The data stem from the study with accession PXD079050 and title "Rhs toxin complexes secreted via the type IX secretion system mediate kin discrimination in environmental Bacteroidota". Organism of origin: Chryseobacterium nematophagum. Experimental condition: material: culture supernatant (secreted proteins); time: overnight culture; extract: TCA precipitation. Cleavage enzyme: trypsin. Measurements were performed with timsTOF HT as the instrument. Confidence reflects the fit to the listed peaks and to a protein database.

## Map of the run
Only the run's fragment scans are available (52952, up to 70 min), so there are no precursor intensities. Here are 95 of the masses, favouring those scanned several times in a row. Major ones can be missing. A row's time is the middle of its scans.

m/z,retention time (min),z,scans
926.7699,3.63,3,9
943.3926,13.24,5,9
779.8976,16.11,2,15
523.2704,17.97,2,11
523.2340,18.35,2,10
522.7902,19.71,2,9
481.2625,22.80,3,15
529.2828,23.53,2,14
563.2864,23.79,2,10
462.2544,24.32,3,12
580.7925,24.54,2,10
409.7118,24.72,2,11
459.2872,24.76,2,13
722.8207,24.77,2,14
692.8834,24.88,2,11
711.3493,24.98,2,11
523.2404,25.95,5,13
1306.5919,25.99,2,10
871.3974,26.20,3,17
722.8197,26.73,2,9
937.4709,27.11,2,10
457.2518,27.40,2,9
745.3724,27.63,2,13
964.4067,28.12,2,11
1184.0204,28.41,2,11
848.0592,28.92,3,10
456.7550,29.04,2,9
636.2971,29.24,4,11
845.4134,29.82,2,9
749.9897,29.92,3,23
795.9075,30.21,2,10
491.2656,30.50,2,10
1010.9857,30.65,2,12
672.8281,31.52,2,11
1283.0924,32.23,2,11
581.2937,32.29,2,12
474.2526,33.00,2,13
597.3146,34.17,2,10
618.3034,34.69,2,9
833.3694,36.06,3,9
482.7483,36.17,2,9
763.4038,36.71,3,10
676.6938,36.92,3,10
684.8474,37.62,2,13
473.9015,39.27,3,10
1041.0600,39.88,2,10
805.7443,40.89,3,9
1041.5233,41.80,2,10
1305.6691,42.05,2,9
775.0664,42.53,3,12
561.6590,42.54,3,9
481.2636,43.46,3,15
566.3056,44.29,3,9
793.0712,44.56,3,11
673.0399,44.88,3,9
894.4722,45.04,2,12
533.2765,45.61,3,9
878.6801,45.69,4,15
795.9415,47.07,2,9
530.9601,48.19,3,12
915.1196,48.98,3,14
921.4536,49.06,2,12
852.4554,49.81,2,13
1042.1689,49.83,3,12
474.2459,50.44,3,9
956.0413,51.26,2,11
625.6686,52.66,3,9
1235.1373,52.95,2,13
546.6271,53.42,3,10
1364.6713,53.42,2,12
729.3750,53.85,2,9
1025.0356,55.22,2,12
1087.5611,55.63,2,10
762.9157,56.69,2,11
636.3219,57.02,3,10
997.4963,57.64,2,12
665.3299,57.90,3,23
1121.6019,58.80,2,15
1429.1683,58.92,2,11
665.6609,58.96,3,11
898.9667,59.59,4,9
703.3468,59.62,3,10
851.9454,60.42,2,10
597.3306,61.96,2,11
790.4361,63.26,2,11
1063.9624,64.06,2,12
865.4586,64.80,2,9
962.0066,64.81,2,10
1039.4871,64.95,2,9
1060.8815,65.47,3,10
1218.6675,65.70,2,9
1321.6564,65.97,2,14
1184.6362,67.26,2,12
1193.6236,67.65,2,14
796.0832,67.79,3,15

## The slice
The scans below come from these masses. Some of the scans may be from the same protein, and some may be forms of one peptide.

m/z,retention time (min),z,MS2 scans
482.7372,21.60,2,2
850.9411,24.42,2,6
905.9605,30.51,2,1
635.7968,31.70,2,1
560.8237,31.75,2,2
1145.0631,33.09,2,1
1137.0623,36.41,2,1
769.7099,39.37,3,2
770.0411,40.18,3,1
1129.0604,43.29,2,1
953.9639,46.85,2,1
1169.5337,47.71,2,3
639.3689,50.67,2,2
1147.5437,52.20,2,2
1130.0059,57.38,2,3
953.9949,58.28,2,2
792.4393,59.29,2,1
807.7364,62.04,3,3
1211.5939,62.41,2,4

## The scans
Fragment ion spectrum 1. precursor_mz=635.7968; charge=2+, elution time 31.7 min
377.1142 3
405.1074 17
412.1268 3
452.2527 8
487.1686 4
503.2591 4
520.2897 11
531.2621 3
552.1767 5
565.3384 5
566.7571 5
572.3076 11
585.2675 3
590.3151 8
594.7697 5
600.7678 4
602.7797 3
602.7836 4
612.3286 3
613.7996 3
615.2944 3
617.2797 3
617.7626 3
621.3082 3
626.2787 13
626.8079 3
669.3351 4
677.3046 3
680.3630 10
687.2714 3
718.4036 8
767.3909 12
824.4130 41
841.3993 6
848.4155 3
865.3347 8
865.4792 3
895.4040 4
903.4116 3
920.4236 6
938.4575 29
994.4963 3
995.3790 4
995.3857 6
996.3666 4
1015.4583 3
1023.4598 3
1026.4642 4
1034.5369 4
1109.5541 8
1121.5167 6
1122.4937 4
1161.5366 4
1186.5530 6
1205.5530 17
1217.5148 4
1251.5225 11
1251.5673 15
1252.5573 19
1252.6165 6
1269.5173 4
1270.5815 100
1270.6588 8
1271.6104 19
Annotated peaks:
452.2527 → y_4+
565.3384 → y_5+ +L
680.3630 → y_6+ +D
767.3909 → y_7+ +S
824.4130 → y_8+ +G
938.4575 → y_9+ +N
487.1686 → b_6-NH3+
1270.5815 → p+
Best candidate: GGSMNGSDLASFK
Conf.: firm
Source protein: RagB/SusD family nutrient uptake outer membrane protein (D1632_09150, A0A3M7LBT6)

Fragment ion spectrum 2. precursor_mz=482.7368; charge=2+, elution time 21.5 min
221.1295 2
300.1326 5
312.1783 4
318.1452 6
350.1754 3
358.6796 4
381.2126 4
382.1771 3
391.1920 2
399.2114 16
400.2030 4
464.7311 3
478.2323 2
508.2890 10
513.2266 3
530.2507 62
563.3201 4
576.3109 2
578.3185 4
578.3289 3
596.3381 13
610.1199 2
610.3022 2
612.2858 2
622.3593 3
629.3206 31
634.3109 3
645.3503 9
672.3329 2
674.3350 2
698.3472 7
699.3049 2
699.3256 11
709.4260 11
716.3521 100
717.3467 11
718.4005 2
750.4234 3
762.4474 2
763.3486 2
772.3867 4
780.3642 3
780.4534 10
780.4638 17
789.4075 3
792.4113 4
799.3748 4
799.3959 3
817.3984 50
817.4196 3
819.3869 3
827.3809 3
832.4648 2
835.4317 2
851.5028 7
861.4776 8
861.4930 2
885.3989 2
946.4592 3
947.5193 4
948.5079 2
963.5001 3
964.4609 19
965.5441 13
Annotated peaks:
312.1783 → y_2+ +HR
399.2114 → y_3+ +S
530.2507 → y_4+ +M
629.3206 → y_5+ +V
716.3521 → y_6+ +S
358.6796 → y_6++
817.3984 → y_7+ +T
513.2266 → y_4-NH3+
698.3472 → y_6-H2O+
699.3256 → y_6-NH3+
799.3959 → y_7-H2O+
318.1452 → b_3-H2O+
221.1295 → a_2+
Best candidate: FTSVMSHR
Conf.: firm
Source protein: Enolase (eno, A0A3M7TCH9)

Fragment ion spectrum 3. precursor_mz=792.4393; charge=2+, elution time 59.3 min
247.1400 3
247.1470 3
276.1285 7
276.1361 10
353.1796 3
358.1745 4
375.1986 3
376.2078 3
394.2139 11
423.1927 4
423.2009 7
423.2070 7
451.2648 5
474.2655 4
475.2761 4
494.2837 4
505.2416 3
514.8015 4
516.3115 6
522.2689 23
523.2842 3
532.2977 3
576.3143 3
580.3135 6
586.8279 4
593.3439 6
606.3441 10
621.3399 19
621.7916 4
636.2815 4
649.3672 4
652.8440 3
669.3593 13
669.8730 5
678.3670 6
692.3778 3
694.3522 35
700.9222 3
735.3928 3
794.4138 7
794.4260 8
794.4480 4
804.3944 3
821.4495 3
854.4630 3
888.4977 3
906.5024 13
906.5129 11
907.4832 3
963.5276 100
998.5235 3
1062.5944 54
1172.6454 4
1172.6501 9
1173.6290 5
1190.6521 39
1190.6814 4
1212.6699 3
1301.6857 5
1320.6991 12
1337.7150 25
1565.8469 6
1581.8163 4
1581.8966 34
Annotated peaks:
451.2648 → y_3+ +YLR
580.3135 → y_4+ +E
694.3522 → y_5+ +N
906.5024 → y_7+ +LV
963.5276 → y_8+ +G
1062.5944 → y_9+ +V
1190.6521 → y_10+ +Q
1337.7150 → y_11+ +F
669.3593 → y_11++
247.1470 → b_2+ +VF
394.2139 → b_3+ +F
522.2689 → b_4+ +Q
621.3399 → b_5+ +V
678.3670 → b_6+ +G
888.4977 → y_7-H2O+
523.2842 → y_9-NH3++
1172.6454 → y_10-H2O+
1173.6290 → y_10-NH3+
586.8279 → y_10-H2O++
1320.6991 → y_11-NH3+
376.2078 → b_3-H2O+
505.2416 → b_4-NH3+
593.3439 → a_5+
276.1361 → internal-FQ
423.2009 → internal-FFQ
Best candidate: VFFQVGLVNEYLR
Conf.: firm
Source protein: RagB/SusD family nutrient uptake outer membrane protein (D1632_09150, A0A3M7LBT6)

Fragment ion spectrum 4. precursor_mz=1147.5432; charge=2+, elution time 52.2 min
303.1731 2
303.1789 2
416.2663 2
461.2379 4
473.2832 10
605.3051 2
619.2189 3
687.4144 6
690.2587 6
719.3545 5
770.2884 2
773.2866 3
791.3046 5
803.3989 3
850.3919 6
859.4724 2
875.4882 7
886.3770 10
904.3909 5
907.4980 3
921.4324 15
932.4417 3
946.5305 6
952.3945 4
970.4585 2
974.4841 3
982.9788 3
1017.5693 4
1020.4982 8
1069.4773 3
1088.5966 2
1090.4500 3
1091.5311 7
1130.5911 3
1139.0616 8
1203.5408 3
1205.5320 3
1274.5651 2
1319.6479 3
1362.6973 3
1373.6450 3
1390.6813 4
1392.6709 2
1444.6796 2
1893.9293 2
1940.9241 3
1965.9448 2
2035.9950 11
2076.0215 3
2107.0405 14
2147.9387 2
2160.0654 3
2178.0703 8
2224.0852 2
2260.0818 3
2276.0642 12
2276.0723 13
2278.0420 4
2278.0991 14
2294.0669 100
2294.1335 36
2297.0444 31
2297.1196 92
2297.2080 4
Annotated peaks:
605.3051 → y_5+
719.3545 → y_6+ +N
850.3919 → y_7+ +M
921.4324 → y_8+ +A
1020.4982 → y_9+ +V
1091.5311 → y_10+ +A
1319.6479 → y_12+ +DL
1390.6813 → y_13+ +A
619.2189 → b_6+
690.2587 → b_7+ +A
791.3046 → b_8+ +T
904.3909 → b_9+ +I
1090.4500 → b_11+ +AD
1203.5408 → b_12+ +L
1274.5651 → b_13+ +A
1373.6450 → b_14+ +V
1444.6796 → b_15+ +A
2147.9387 → b_21+
773.2866 → b_8-H2O+
886.3770 → b_9-H2O+
2294.0669 → p+
Best candidate: SGETEDATIADLAVAMNC[+57.0215]GQIK
Conf.: firm
Source protein: Enolase (eno, A0A3M7TCH9)

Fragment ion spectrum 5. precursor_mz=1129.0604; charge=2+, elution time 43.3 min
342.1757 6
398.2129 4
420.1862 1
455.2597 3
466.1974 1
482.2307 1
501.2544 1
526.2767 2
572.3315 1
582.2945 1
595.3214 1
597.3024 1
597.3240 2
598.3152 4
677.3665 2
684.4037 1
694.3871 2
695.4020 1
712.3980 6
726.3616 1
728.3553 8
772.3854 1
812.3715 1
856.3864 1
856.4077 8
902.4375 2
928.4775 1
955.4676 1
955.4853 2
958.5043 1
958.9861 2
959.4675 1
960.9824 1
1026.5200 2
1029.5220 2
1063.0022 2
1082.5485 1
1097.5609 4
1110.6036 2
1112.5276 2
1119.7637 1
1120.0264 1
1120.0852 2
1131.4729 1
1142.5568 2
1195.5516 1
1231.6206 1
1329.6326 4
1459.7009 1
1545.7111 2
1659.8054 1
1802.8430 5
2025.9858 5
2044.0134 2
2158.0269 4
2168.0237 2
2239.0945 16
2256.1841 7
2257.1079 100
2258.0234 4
Annotated peaks:
398.2129 → y_3+ +HNK
526.2767 → y_4+ +Q
597.3024 → y_5+ +A
728.3553 → y_6+ +M
856.4077 → y_7+ +Q
955.4853 → y_8+ +V
1026.5200 → y_9+ +A
1097.5609 → y_10+ +A
1329.6326 → y_12+ +TM
1545.7111 → y_14+ +SE
1802.8430 → y_17+ +GSL
2044.0134 → y_19+ +QI
2158.0269 → y_20+ +N
342.1757 → b_3+ +VNQ
455.2597 → b_4+ +I
712.3980 → b_7+ +GSL
928.4775 → b_9+ +SE
1029.5220 → b_10+ +T
1231.6206 → b_12+ +MA
2025.9858 → y_19-H2O+
582.2945 → b_6-NH3+
694.3871 → b_7-H2O+
1142.5568 → b_11-H2O+
684.4037 → a_7+
2257.1079 → p+
Best candidate: VNQIGSLSETMAAVQMAQHNK
Conf.: firm
Source protein: Enolase (eno, A0A3M7TCH9)

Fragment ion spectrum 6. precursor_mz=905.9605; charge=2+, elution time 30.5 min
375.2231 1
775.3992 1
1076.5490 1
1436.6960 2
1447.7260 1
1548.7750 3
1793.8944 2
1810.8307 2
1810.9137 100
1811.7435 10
Annotated peaks:
375.2231 → y_3+ +VEK
1076.5490 → y_10+
1447.7260 → y_14+
1548.7750 → y_15+ +T
1436.6960 → b_14+
1810.9137 → p+
Best candidate: VYTGADKSTEALAEVEK
Conf.: good
Source protein: RagB/SusD family nutrient uptake outer membrane protein (D1632_09150, A0A3M7LBT6)

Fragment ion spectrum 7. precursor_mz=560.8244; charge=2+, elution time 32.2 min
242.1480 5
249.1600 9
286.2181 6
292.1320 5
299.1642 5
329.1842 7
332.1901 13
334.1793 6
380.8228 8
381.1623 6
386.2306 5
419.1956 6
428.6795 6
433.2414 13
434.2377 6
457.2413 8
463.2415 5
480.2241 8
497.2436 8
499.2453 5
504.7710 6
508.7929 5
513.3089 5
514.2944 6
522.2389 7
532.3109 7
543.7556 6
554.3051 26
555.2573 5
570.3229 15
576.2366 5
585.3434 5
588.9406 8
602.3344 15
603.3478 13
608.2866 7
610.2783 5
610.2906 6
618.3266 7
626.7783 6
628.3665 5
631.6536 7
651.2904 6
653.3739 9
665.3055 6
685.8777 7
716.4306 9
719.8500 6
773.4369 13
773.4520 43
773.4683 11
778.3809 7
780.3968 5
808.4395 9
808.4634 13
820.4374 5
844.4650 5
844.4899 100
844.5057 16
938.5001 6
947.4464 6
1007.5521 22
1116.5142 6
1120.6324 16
Annotated peaks:
332.1901 → y_3+ +GQK
433.2414 → y_4+ +T
532.3109 → y_5+ +V
603.3478 → y_6+ +A
716.4306 → y_7+ +L
773.4520 → y_8+ +G
844.4899 → y_9+ +A
1007.5521 → y_10+ +Y
514.2944 → y_5-H2O+
249.1600 → a_2+
1120.6324 → p+
242.1480 → internal-AGL
292.1320 → internal-YAG
329.1842 → internal-AVTG
Best candidate: IYAGLAVTGQK
Conf.: firm
Source protein: RagB/SusD family nutrient uptake outer membrane protein (D1632_09150, A0A3M7LBT6)

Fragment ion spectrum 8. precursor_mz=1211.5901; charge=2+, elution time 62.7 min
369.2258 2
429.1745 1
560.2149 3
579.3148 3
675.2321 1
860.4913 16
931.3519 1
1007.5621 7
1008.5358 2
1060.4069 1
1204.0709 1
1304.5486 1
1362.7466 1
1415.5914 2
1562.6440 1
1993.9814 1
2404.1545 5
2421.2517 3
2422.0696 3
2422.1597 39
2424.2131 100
Annotated peaks:
579.3148 → y_5+
860.4913 → y_8+ +PIA
1007.5621 → y_9+ +F
1362.7466 → y_12+ +EII
1993.9814 → y_18+
429.1745 → b_4+
560.2149 → b_5+ +M
675.2321 → b_6+ +N[+0.9840]
931.3519 → b_9+ +GAQ
1060.4069 → b_10+ +E
1415.5914 → b_13+ +EII
2422.1597 → p+
Best candidate: ADNQMN[+0.9840]GAQEEIIFPIAFDGIK
Conf.: good
Source protein: RagB/SusD family nutrient uptake outer membrane protein (D1632_09150, A0A3M7LBT6)

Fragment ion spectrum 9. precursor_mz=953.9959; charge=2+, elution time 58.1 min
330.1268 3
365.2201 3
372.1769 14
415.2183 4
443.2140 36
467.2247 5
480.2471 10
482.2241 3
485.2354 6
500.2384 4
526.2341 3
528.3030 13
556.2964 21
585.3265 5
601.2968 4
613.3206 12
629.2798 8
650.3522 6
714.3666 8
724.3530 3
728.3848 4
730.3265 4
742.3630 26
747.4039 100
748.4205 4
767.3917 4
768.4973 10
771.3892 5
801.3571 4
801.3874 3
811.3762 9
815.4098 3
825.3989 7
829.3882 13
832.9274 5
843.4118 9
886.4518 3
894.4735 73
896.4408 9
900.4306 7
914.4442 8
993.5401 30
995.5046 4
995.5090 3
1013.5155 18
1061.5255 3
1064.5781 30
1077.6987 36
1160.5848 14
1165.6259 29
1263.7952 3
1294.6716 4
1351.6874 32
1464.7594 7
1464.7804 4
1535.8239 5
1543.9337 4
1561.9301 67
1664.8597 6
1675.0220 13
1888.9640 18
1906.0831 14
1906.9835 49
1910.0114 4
Annotated peaks:
365.2201 → y_3+ +AFK
480.2471 → y_4+ +D
650.3522 → y_6+ +GL
747.4039 → y_7+ +P
894.4735 → y_8+ +F
993.5401 → y_9+ +V
1064.5781 → y_10+ +A
1165.6259 → y_11+ +T
1294.6716 → y_12+ +E
1351.6874 → y_13+ +G
1464.7804 → y_14+ +L
1535.8239 → y_15+ +A
1664.8597 → y_16+ +E
832.9274 → y_16++
372.1769 → b_3+ +IEE
443.2140 → b_4+ +A
556.2964 → b_5+ +L
613.3206 → b_6+ +G
742.3630 → b_7+ +E
843.4118 → b_8+ +T
914.4442 → b_9+ +A
1013.5155 → b_10+ +V
1160.5848 → b_11+ +F
724.3530 → b_7-H2O+
825.3989 → b_8-H2O+
896.4408 → b_9-H2O+
995.5046 → b_10-H2O+
415.2183 → a_4+
528.3030 → a_5+
585.3265 → a_6+
714.3666 → a_7+
815.4098 → a_8+
886.4518 → a_9+
1906.9835 → p+
601.2968 → internal-PGLDAF
Best candidate: IEEALGETAVFPGLDAFK
Conf.: firm
Source protein: Enolase (eno, A0A3M7TCH9)
Likely interfering peptide: AC[+57.0215]IPGGSSVPIVPANLLLK, 2+, precursor 953.55. Ions: y_7+ 768.4973, b_9+ 829.3882, y_10+ 1077.6987, y_16+ 1561.9301, y_17+ 1675.0220

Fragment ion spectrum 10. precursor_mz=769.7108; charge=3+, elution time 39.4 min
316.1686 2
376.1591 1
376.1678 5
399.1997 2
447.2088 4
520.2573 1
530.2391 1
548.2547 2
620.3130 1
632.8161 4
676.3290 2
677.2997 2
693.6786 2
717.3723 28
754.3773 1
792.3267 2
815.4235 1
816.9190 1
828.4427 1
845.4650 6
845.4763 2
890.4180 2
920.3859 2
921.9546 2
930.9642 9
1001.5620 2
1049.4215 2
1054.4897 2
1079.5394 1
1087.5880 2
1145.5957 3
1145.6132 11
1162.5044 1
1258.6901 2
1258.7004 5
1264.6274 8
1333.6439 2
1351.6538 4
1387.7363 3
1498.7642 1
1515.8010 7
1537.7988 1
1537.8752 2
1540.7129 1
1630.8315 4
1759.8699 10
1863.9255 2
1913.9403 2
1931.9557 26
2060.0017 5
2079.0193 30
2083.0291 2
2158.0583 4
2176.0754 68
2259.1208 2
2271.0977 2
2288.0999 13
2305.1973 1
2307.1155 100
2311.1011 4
Annotated peaks:
620.3130 → y_5+
717.3723 → y_6+ +P
845.4650 → y_7+ +K
1001.5620 → y_9+ +GV
1145.6132 → y_11+ +GS
1258.6901 → y_12+ +I
1387.7363 → y_13+ +E
1515.8010 → y_14+ +Q
1630.8315 → y_15+ +D
1759.8699 → y_16+ +E
930.9642 → y_17++ +T
1931.9557 → y_18+ +A
2079.0193 → y_19+ +F
693.6786 → y_19+++
2176.0754 → y_20+ +P
376.1678 → b_3+ +MPF
447.2088 → b_4+ +A
548.2547 → b_5+ +T
677.2997 → b_6+ +E
792.3267 → b_7+ +D
920.3859 → b_8+ +Q
1049.4215 → b_9+ +E
1162.5044 → b_10+ +I
828.4427 → y_7-NH3+
1498.7642 → y_14-NH3+
921.9546 → y_17-H2O++
1913.9403 → y_18-H2O+
2158.0583 → y_20-H2O+
1079.5394 → y_20-H2O++
530.2391 → b_5-H2O+
520.2573 → a_5+
2307.1155 → p+
316.1686 → internal-PFA
Best candidate: MPFATEDQEIGSGVKPVMQSR
Conf.: firm
Source protein: RagB/SusD family nutrient uptake outer membrane protein (D1632_09150, A0A3M7LBT6)

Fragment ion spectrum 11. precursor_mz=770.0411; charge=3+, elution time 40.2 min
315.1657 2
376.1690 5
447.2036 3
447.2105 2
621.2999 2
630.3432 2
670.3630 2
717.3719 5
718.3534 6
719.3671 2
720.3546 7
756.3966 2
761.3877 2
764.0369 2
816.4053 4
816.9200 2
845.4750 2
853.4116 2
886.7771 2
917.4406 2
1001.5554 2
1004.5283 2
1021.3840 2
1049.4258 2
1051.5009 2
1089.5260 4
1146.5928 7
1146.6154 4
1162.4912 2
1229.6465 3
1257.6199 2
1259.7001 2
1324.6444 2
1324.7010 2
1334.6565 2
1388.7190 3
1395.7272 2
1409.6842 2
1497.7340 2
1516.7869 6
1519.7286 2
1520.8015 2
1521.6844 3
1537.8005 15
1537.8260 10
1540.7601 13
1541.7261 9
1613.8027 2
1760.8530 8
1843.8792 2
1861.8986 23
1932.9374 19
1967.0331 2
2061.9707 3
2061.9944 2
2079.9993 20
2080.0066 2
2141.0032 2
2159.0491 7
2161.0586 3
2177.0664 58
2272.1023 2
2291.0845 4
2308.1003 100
Compared with scan 10, this peptide measures about 0.99 Da heavier. The peaks in common include that scan's b_3+, b_4+ and b_9+. Shifted by that mass: scan 10's y_5+ to 621.2999, y_6+ to 718.3534, y_11+ to 1146.5928, y_13+ to 1388.7190, y_14+ to 1516.7869.
Annotated peaks:
621.2999 → y_5+
718.3534 → y_6+ +P
1146.5928 → y_11+
630.3432 → y_12++ +I
1388.7190 → y_13+ +E
1516.7869 → y_14+ +Q
816.4053 → y_15++ +D
1760.8530 → y_16+ +E
1861.8986 → y_17+ +T
1932.9374 → y_18+ +A
2079.9993 → y_19+ +F
2177.0664 → y_20+ +P
376.1690 → b_3+ +MPF
447.2036 → b_4+ +A
1049.4258 → b_9+
1613.8027 → y_15-H2O+
1843.8792 → y_17-H2O+
2061.9944 → y_19-H2O+
2159.0491 → y_20-H2O+
764.0369 → p-H2O+++
2308.1003 → p+
315.1657 → internal-IGSG
Best candidate: MPFATEDQEIGSGVKPVMQ[+0.9840]SR
Conf.: tentative
Source protein: RagB/SusD family nutrient uptake outer membrane protein (D1632_09150, A0A3M7LBT6), if the peptide is right

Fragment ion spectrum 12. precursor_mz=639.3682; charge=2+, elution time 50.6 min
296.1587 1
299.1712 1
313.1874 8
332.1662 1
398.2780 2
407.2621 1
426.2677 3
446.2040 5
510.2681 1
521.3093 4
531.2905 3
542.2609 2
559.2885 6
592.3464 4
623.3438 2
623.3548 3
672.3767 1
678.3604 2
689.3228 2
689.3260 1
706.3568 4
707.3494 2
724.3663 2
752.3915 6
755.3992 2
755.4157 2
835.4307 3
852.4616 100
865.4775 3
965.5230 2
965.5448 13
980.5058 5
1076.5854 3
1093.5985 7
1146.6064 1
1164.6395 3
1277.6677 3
Annotated peaks:
407.2621 → y_3+ +LFK
521.3093 → y_4+ +N
592.3464 → y_5+ +A
755.4157 → y_6+ +Y
852.4616 → y_7+ +P
965.5448 → y_8+ +I
1093.5985 → y_9+ +Q
1164.6395 → y_10+ +A
313.1874 → b_3+ +IAQ
426.2677 → b_4+ +I
835.4307 → y_7-NH3+
1076.5854 → y_9-NH3+
296.1587 → b_3-NH3+
398.2780 → a_4+
299.1712 → internal-ANL
446.2040 → internal-PYAN
559.2885 → internal-PYANL
706.3568 → internal-PYANLF
Best candidate: IAQIPYANLFK
Conf.: firm
Source protein: RagB/SusD family nutrient uptake outer membrane protein (D1632_09150, A0A3M7LBT6)
Likely interfering peptide: LALDLEIATYR, 2+, precursor 639.36. Ions: y_4+ 510.2681, y_5+ 623.3548, y_6+ 752.3915, y_7+ 865.4775, y_8+ 980.5058

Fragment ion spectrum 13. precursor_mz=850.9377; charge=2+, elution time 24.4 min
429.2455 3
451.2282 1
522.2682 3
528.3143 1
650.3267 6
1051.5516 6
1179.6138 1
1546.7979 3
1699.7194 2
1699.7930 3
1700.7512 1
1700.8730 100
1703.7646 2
Annotated peaks: none made
Best candidate: none found

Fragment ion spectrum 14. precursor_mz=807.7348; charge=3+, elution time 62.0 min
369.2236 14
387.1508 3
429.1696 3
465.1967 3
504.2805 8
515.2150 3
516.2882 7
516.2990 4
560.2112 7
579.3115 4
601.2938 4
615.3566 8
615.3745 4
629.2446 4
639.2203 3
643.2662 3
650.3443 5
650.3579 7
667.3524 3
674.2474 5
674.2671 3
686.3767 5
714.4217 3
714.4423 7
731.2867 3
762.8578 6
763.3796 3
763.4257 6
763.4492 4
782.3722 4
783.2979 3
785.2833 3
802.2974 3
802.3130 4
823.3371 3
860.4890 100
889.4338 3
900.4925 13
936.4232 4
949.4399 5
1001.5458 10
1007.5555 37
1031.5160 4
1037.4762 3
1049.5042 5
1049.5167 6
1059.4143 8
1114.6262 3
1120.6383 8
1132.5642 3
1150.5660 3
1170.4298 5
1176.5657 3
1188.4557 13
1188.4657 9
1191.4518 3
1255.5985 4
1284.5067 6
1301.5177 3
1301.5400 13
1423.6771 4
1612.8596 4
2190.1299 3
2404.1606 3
Relative to scan 8, the neutral mass is about 0.98 Da lighter. Recurring here: scan 8's b_4+, b_5+, y_5+, y_8+ and y_9+. Shifted by that mass: that scan's b_10+ to 1059.4143.
Annotated peaks:
579.3115 → y_5+
650.3443 → y_6+ +A
763.4257 → y_7+ +I
860.4890 → y_8+ +P
1007.5555 → y_9+ +F
504.2805 → y_9++
1120.6383 → y_10+ +I
429.1696 → b_4+
560.2112 → b_5+ +M
802.3130 → b_8+ +NGA
1059.4143 → b_10+ +QE
1188.4557 → b_11+ +E
1301.5400 → b_12+ +I
785.2833 → b_8-NH3+
1284.5067 → b_12-NH3+
387.1508 → internal-QEE
601.2938 → internal-PIAFDG
Best candidate: ADNQMNGAQEEIIFPIAFDGIK
Conf.: firm
Source protein: RagB/SusD family nutrient uptake outer membrane protein (D1632_09150, A0A3M7LBT6)

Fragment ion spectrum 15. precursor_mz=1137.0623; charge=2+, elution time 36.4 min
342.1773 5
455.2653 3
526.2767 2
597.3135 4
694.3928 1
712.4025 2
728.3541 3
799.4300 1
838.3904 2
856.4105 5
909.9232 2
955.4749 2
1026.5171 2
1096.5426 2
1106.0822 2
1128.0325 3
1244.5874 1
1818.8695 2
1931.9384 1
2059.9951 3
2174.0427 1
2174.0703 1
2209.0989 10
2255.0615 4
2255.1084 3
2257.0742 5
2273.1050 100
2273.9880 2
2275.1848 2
Compared with scan 5, this peptide measures about 16.00 Da heavier. The peaks in common include scan 5's b_4+, b_7+, y_4+, y_5+, y_6+, y_7+, y_8+ and y_9+. Moved by the same mass: that scan's y_17+ to 1818.8695, y_19+ to 2059.9951, y_20+ to 2174.0427.
Annotated peaks:
526.2767 → y_4+
597.3135 → y_5+ +A
728.3541 → y_6+ +M
856.4105 → y_7+ +Q
955.4749 → y_8+ +V
1026.5171 → y_9+ +A
1244.5874 → y_11+ +M[+15.9949]A
1818.8695 → y_17+
909.9232 → y_17++
1931.9384 → y_18+ +I
2059.9951 → y_19+ +Q
2174.0427 → y_20+ +N
342.1773 → b_3+ +VNQ
455.2653 → b_4+ +I
712.4025 → b_7+ +GSL
799.4300 → b_8+ +S
694.3928 → b_7-H2O+
2273.1050 → p+
Best candidate: VNQIGSLSETM[+15.9949]AAVQMAQHNK
Conf.: firm
Source protein: Enolase (eno, A0A3M7TCH9)

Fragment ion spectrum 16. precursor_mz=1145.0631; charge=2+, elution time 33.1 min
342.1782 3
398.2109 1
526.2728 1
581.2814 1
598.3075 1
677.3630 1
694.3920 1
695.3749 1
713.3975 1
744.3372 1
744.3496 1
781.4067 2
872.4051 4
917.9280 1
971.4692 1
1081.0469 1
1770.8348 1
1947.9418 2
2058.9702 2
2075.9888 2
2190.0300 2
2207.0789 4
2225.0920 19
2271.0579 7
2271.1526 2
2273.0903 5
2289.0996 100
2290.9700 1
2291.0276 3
Relative to scan 15, this peptide measures about 16.00 Da heavier. Recurring here: that scan's b_3+ and y_4+. Moved by the same mass, divided by the ion's charge: that scan's y_6+ to 744.3496, y_7+ to 872.4051, y_8+ to 971.4692, y_17++ to 917.9280, y_18+ to 1947.9418.
Annotated peaks:
398.2109 → y_3+ +HNK
526.2728 → y_4+ +Q
744.3496 → y_6+ +M[+15.9949]A
872.4051 → y_7+ +Q
971.4692 → y_8+ +V
917.9280 → y_17++
1947.9418 → y_18+ +I
2075.9888 → y_19+ +Q
2190.0300 → y_20+ +N
342.1782 → b_3+ +VNQ
2058.9702 → y_19-NH3+
694.3920 → b_7-H2O+
695.3749 → b_7-NH3+
2289.0996 → p+
Best candidate: VNQIGSLSETM[+15.9949]AAVQM[+15.9949]AQHNK
Conf.: good
Source protein: Enolase (eno, A0A3M7TCH9)

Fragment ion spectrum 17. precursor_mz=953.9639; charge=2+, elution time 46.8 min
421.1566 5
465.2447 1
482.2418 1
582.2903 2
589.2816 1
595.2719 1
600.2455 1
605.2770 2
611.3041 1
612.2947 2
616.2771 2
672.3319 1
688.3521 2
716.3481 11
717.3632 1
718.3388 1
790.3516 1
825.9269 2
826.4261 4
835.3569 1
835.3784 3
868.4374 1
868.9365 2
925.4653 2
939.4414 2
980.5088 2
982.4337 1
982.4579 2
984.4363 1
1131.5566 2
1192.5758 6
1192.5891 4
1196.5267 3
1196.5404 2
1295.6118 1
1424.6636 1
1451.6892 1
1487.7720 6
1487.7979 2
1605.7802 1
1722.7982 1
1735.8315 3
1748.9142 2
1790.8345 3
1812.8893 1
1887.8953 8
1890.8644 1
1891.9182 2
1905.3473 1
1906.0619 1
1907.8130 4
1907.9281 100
Annotated peaks:
605.2770 → y_6+
835.3784 → y_8+ +TE
982.4337 → y_9+ +F
1196.5404 → y_11+ +DV
1295.6118 → y_12+ +V
1424.6636 → y_13+ +E
1735.8315 → y_16+ +PTI
612.2947 → b_6+
925.4653 → b_9+ +VDV
465.2447 → b_5-H2O+
595.2719 → b_6-NH3+
Best candidate: GNPTIEVDVFTENGAMGR
Conf.: good
Source protein: Enolase (eno, A0A3M7TCH9)

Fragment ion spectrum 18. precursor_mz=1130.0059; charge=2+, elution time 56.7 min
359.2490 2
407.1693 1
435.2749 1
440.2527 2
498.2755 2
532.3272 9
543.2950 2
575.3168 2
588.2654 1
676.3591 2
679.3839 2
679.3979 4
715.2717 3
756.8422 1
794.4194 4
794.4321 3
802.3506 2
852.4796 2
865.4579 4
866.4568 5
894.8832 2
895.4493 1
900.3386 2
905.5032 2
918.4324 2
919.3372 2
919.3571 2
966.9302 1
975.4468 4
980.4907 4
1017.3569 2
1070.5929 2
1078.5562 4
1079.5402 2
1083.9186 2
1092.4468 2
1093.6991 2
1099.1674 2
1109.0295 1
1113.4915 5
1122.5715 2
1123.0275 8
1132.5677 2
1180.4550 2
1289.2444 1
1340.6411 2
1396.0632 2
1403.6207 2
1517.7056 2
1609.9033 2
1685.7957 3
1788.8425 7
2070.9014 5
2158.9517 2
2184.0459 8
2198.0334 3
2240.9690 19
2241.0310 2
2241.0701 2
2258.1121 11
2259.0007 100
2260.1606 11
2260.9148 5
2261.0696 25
Annotated peaks:
435.2749 → y_3+ +LFR
532.3272 → y_4+ +P
679.3979 → y_5+ +F
794.4194 → y_6+ +D
865.4579 → y_7+ +A
980.4907 → y_8+ +D
1079.5402 → y_9+ +V
1340.6411 → y_11+ +NF
2070.9014 → y_19+
919.3372 → b_10+
1180.4550 → b_12+ +NF
715.2717 → b_8-H2O+
2259.0007 → p+
Best candidate: TSNGNN[+0.9840]GSDANFVDADFPLFR
Conf.: tentative
Not ruled out: TSN[+0.9840]GNNGSDANFVDADFPLFR - speculative; TSNGN[+0.9840]NGSDANFVDADFPLFR - speculative
The fragments leave the site open.
Source protein: RagB/SusD family nutrient uptake outer membrane protein (D1632_09150, A0A3M7LBT6)

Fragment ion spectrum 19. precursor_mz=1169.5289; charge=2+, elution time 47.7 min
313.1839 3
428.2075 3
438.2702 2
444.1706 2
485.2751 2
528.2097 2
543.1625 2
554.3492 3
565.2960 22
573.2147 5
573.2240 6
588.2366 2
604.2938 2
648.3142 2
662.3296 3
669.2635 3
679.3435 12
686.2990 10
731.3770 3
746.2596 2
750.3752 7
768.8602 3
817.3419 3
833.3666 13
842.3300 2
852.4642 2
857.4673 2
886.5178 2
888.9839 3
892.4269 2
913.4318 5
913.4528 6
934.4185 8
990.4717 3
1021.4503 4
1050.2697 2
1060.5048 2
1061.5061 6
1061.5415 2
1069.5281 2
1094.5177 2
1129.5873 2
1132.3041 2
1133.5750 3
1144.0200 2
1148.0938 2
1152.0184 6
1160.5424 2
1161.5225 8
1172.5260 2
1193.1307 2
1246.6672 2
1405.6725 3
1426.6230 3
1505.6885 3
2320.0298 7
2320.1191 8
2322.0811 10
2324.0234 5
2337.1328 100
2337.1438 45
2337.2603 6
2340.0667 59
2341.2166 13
Annotated peaks:
565.2960 → y_5+
679.3435 → y_6+ +N
750.3752 → y_7+ +A
913.4318 → y_8+ +Y
1060.5048 → y_9+ +F
1505.6885 → y_13+
444.1706 → b_4+
573.2147 → b_5+ +E
686.2990 → b_6+ +L
833.3666 → b_7+ +F
934.4185 → b_8+ +T
1021.4503 → b_9+ +S
669.2635 → b_6-NH3+
1160.5424 → p-H2O++
Best candidate: VNDDELFTSEQFYANPASYK
Conf.: firm
Source protein: RagB/SusD family nutrient uptake outer membrane protein (D1632_09150, A0A3M7LBT6)

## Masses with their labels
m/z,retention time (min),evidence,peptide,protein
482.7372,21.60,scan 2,FTSVMSHR,eno
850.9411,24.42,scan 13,unknown,-
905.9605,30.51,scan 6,VYTGADKSTEALAEVEK,RagB/SusD family nutrient uptake outer membrane protein (A0A3M7LBT6)
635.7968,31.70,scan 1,GGSMNGSDLASFK,RagB/SusD family nutrient uptake outer membrane protein (A0A3M7LBT6)
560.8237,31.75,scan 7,IYAGLAVTGQK,RagB/SusD family nutrient uptake outer membrane protein (A0A3M7LBT6)
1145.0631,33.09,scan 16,VNQIGSLSETM[+15.9949]AAVQM[+15.9949]AQHNK,eno
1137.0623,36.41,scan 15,VNQIGSLSETM[+15.9949]AAVQMAQHNK,eno
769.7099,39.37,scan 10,MPFATEDQEIGSGVKPVMQSR,RagB/SusD family nutrient uptake outer membrane protein (A0A3M7LBT6)
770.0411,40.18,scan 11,MPFATEDQEIGSGVKPVMQ[+0.9840]SR (uncertain),"RagB/SusD family nutrient uptake outer membrane protein (A0A3M7LBT6), if the peptide is right"
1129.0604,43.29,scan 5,VNQIGSLSETMAAVQMAQHNK,eno
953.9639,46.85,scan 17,GNPTIEVDVFTENGAMGR,eno
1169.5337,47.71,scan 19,VNDDELFTSEQFYANPASYK,RagB/SusD family nutrient uptake outer membrane protein (A0A3M7LBT6)
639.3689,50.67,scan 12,IAQIPYANLFK,RagB/SusD family nutrient uptake outer membrane protein (A0A3M7LBT6)
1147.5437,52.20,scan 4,SGETEDATIADLAVAMNC[+57.0215]GQIK,eno
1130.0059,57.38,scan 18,TSNGNN[+0.9840]GSDANFVDADFPLFR (site uncertain),RagB/SusD family nutrient uptake outer membrane protein (A0A3M7LBT6)
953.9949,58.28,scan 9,IEEALGETAVFPGLDAFK,eno
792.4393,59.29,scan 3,VFFQVGLVNEYLR,RagB/SusD family nutrient uptake outer membrane protein (A0A3M7LBT6)
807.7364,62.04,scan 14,ADNQMNGAQEEIIFPIAFDGIK,RagB/SusD family nutrient uptake outer membrane protein (A0A3M7LBT6)
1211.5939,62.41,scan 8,ADNQMN[+0.9840]GAQEEIIFPIAFDGIK,RagB/SusD family nutrient uptake outer membrane protein (A0A3M7LBT6)

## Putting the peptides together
- Scans 1, 3, 6, 7, 8, 10, 12, 14, 18 and 19: 9 peptides of RagB/SusD family nutrient uptake outer membrane protein (D1632_09150, A0A3M7LBT6). These scans cover residues 30-49, 55-65, 137-149, 194-214, 261-277, 285-317, 397-417 and 500-512 of its 534 residues. Scan 11 may belong here too.
- Scans 2, 4, 5, 9, 15, 16 and 17: 5 peptides of Enolase (eno, A0A3M7TCH9). These scans cover residues 17-34, 341-391 and 410-427 of its 430 residues.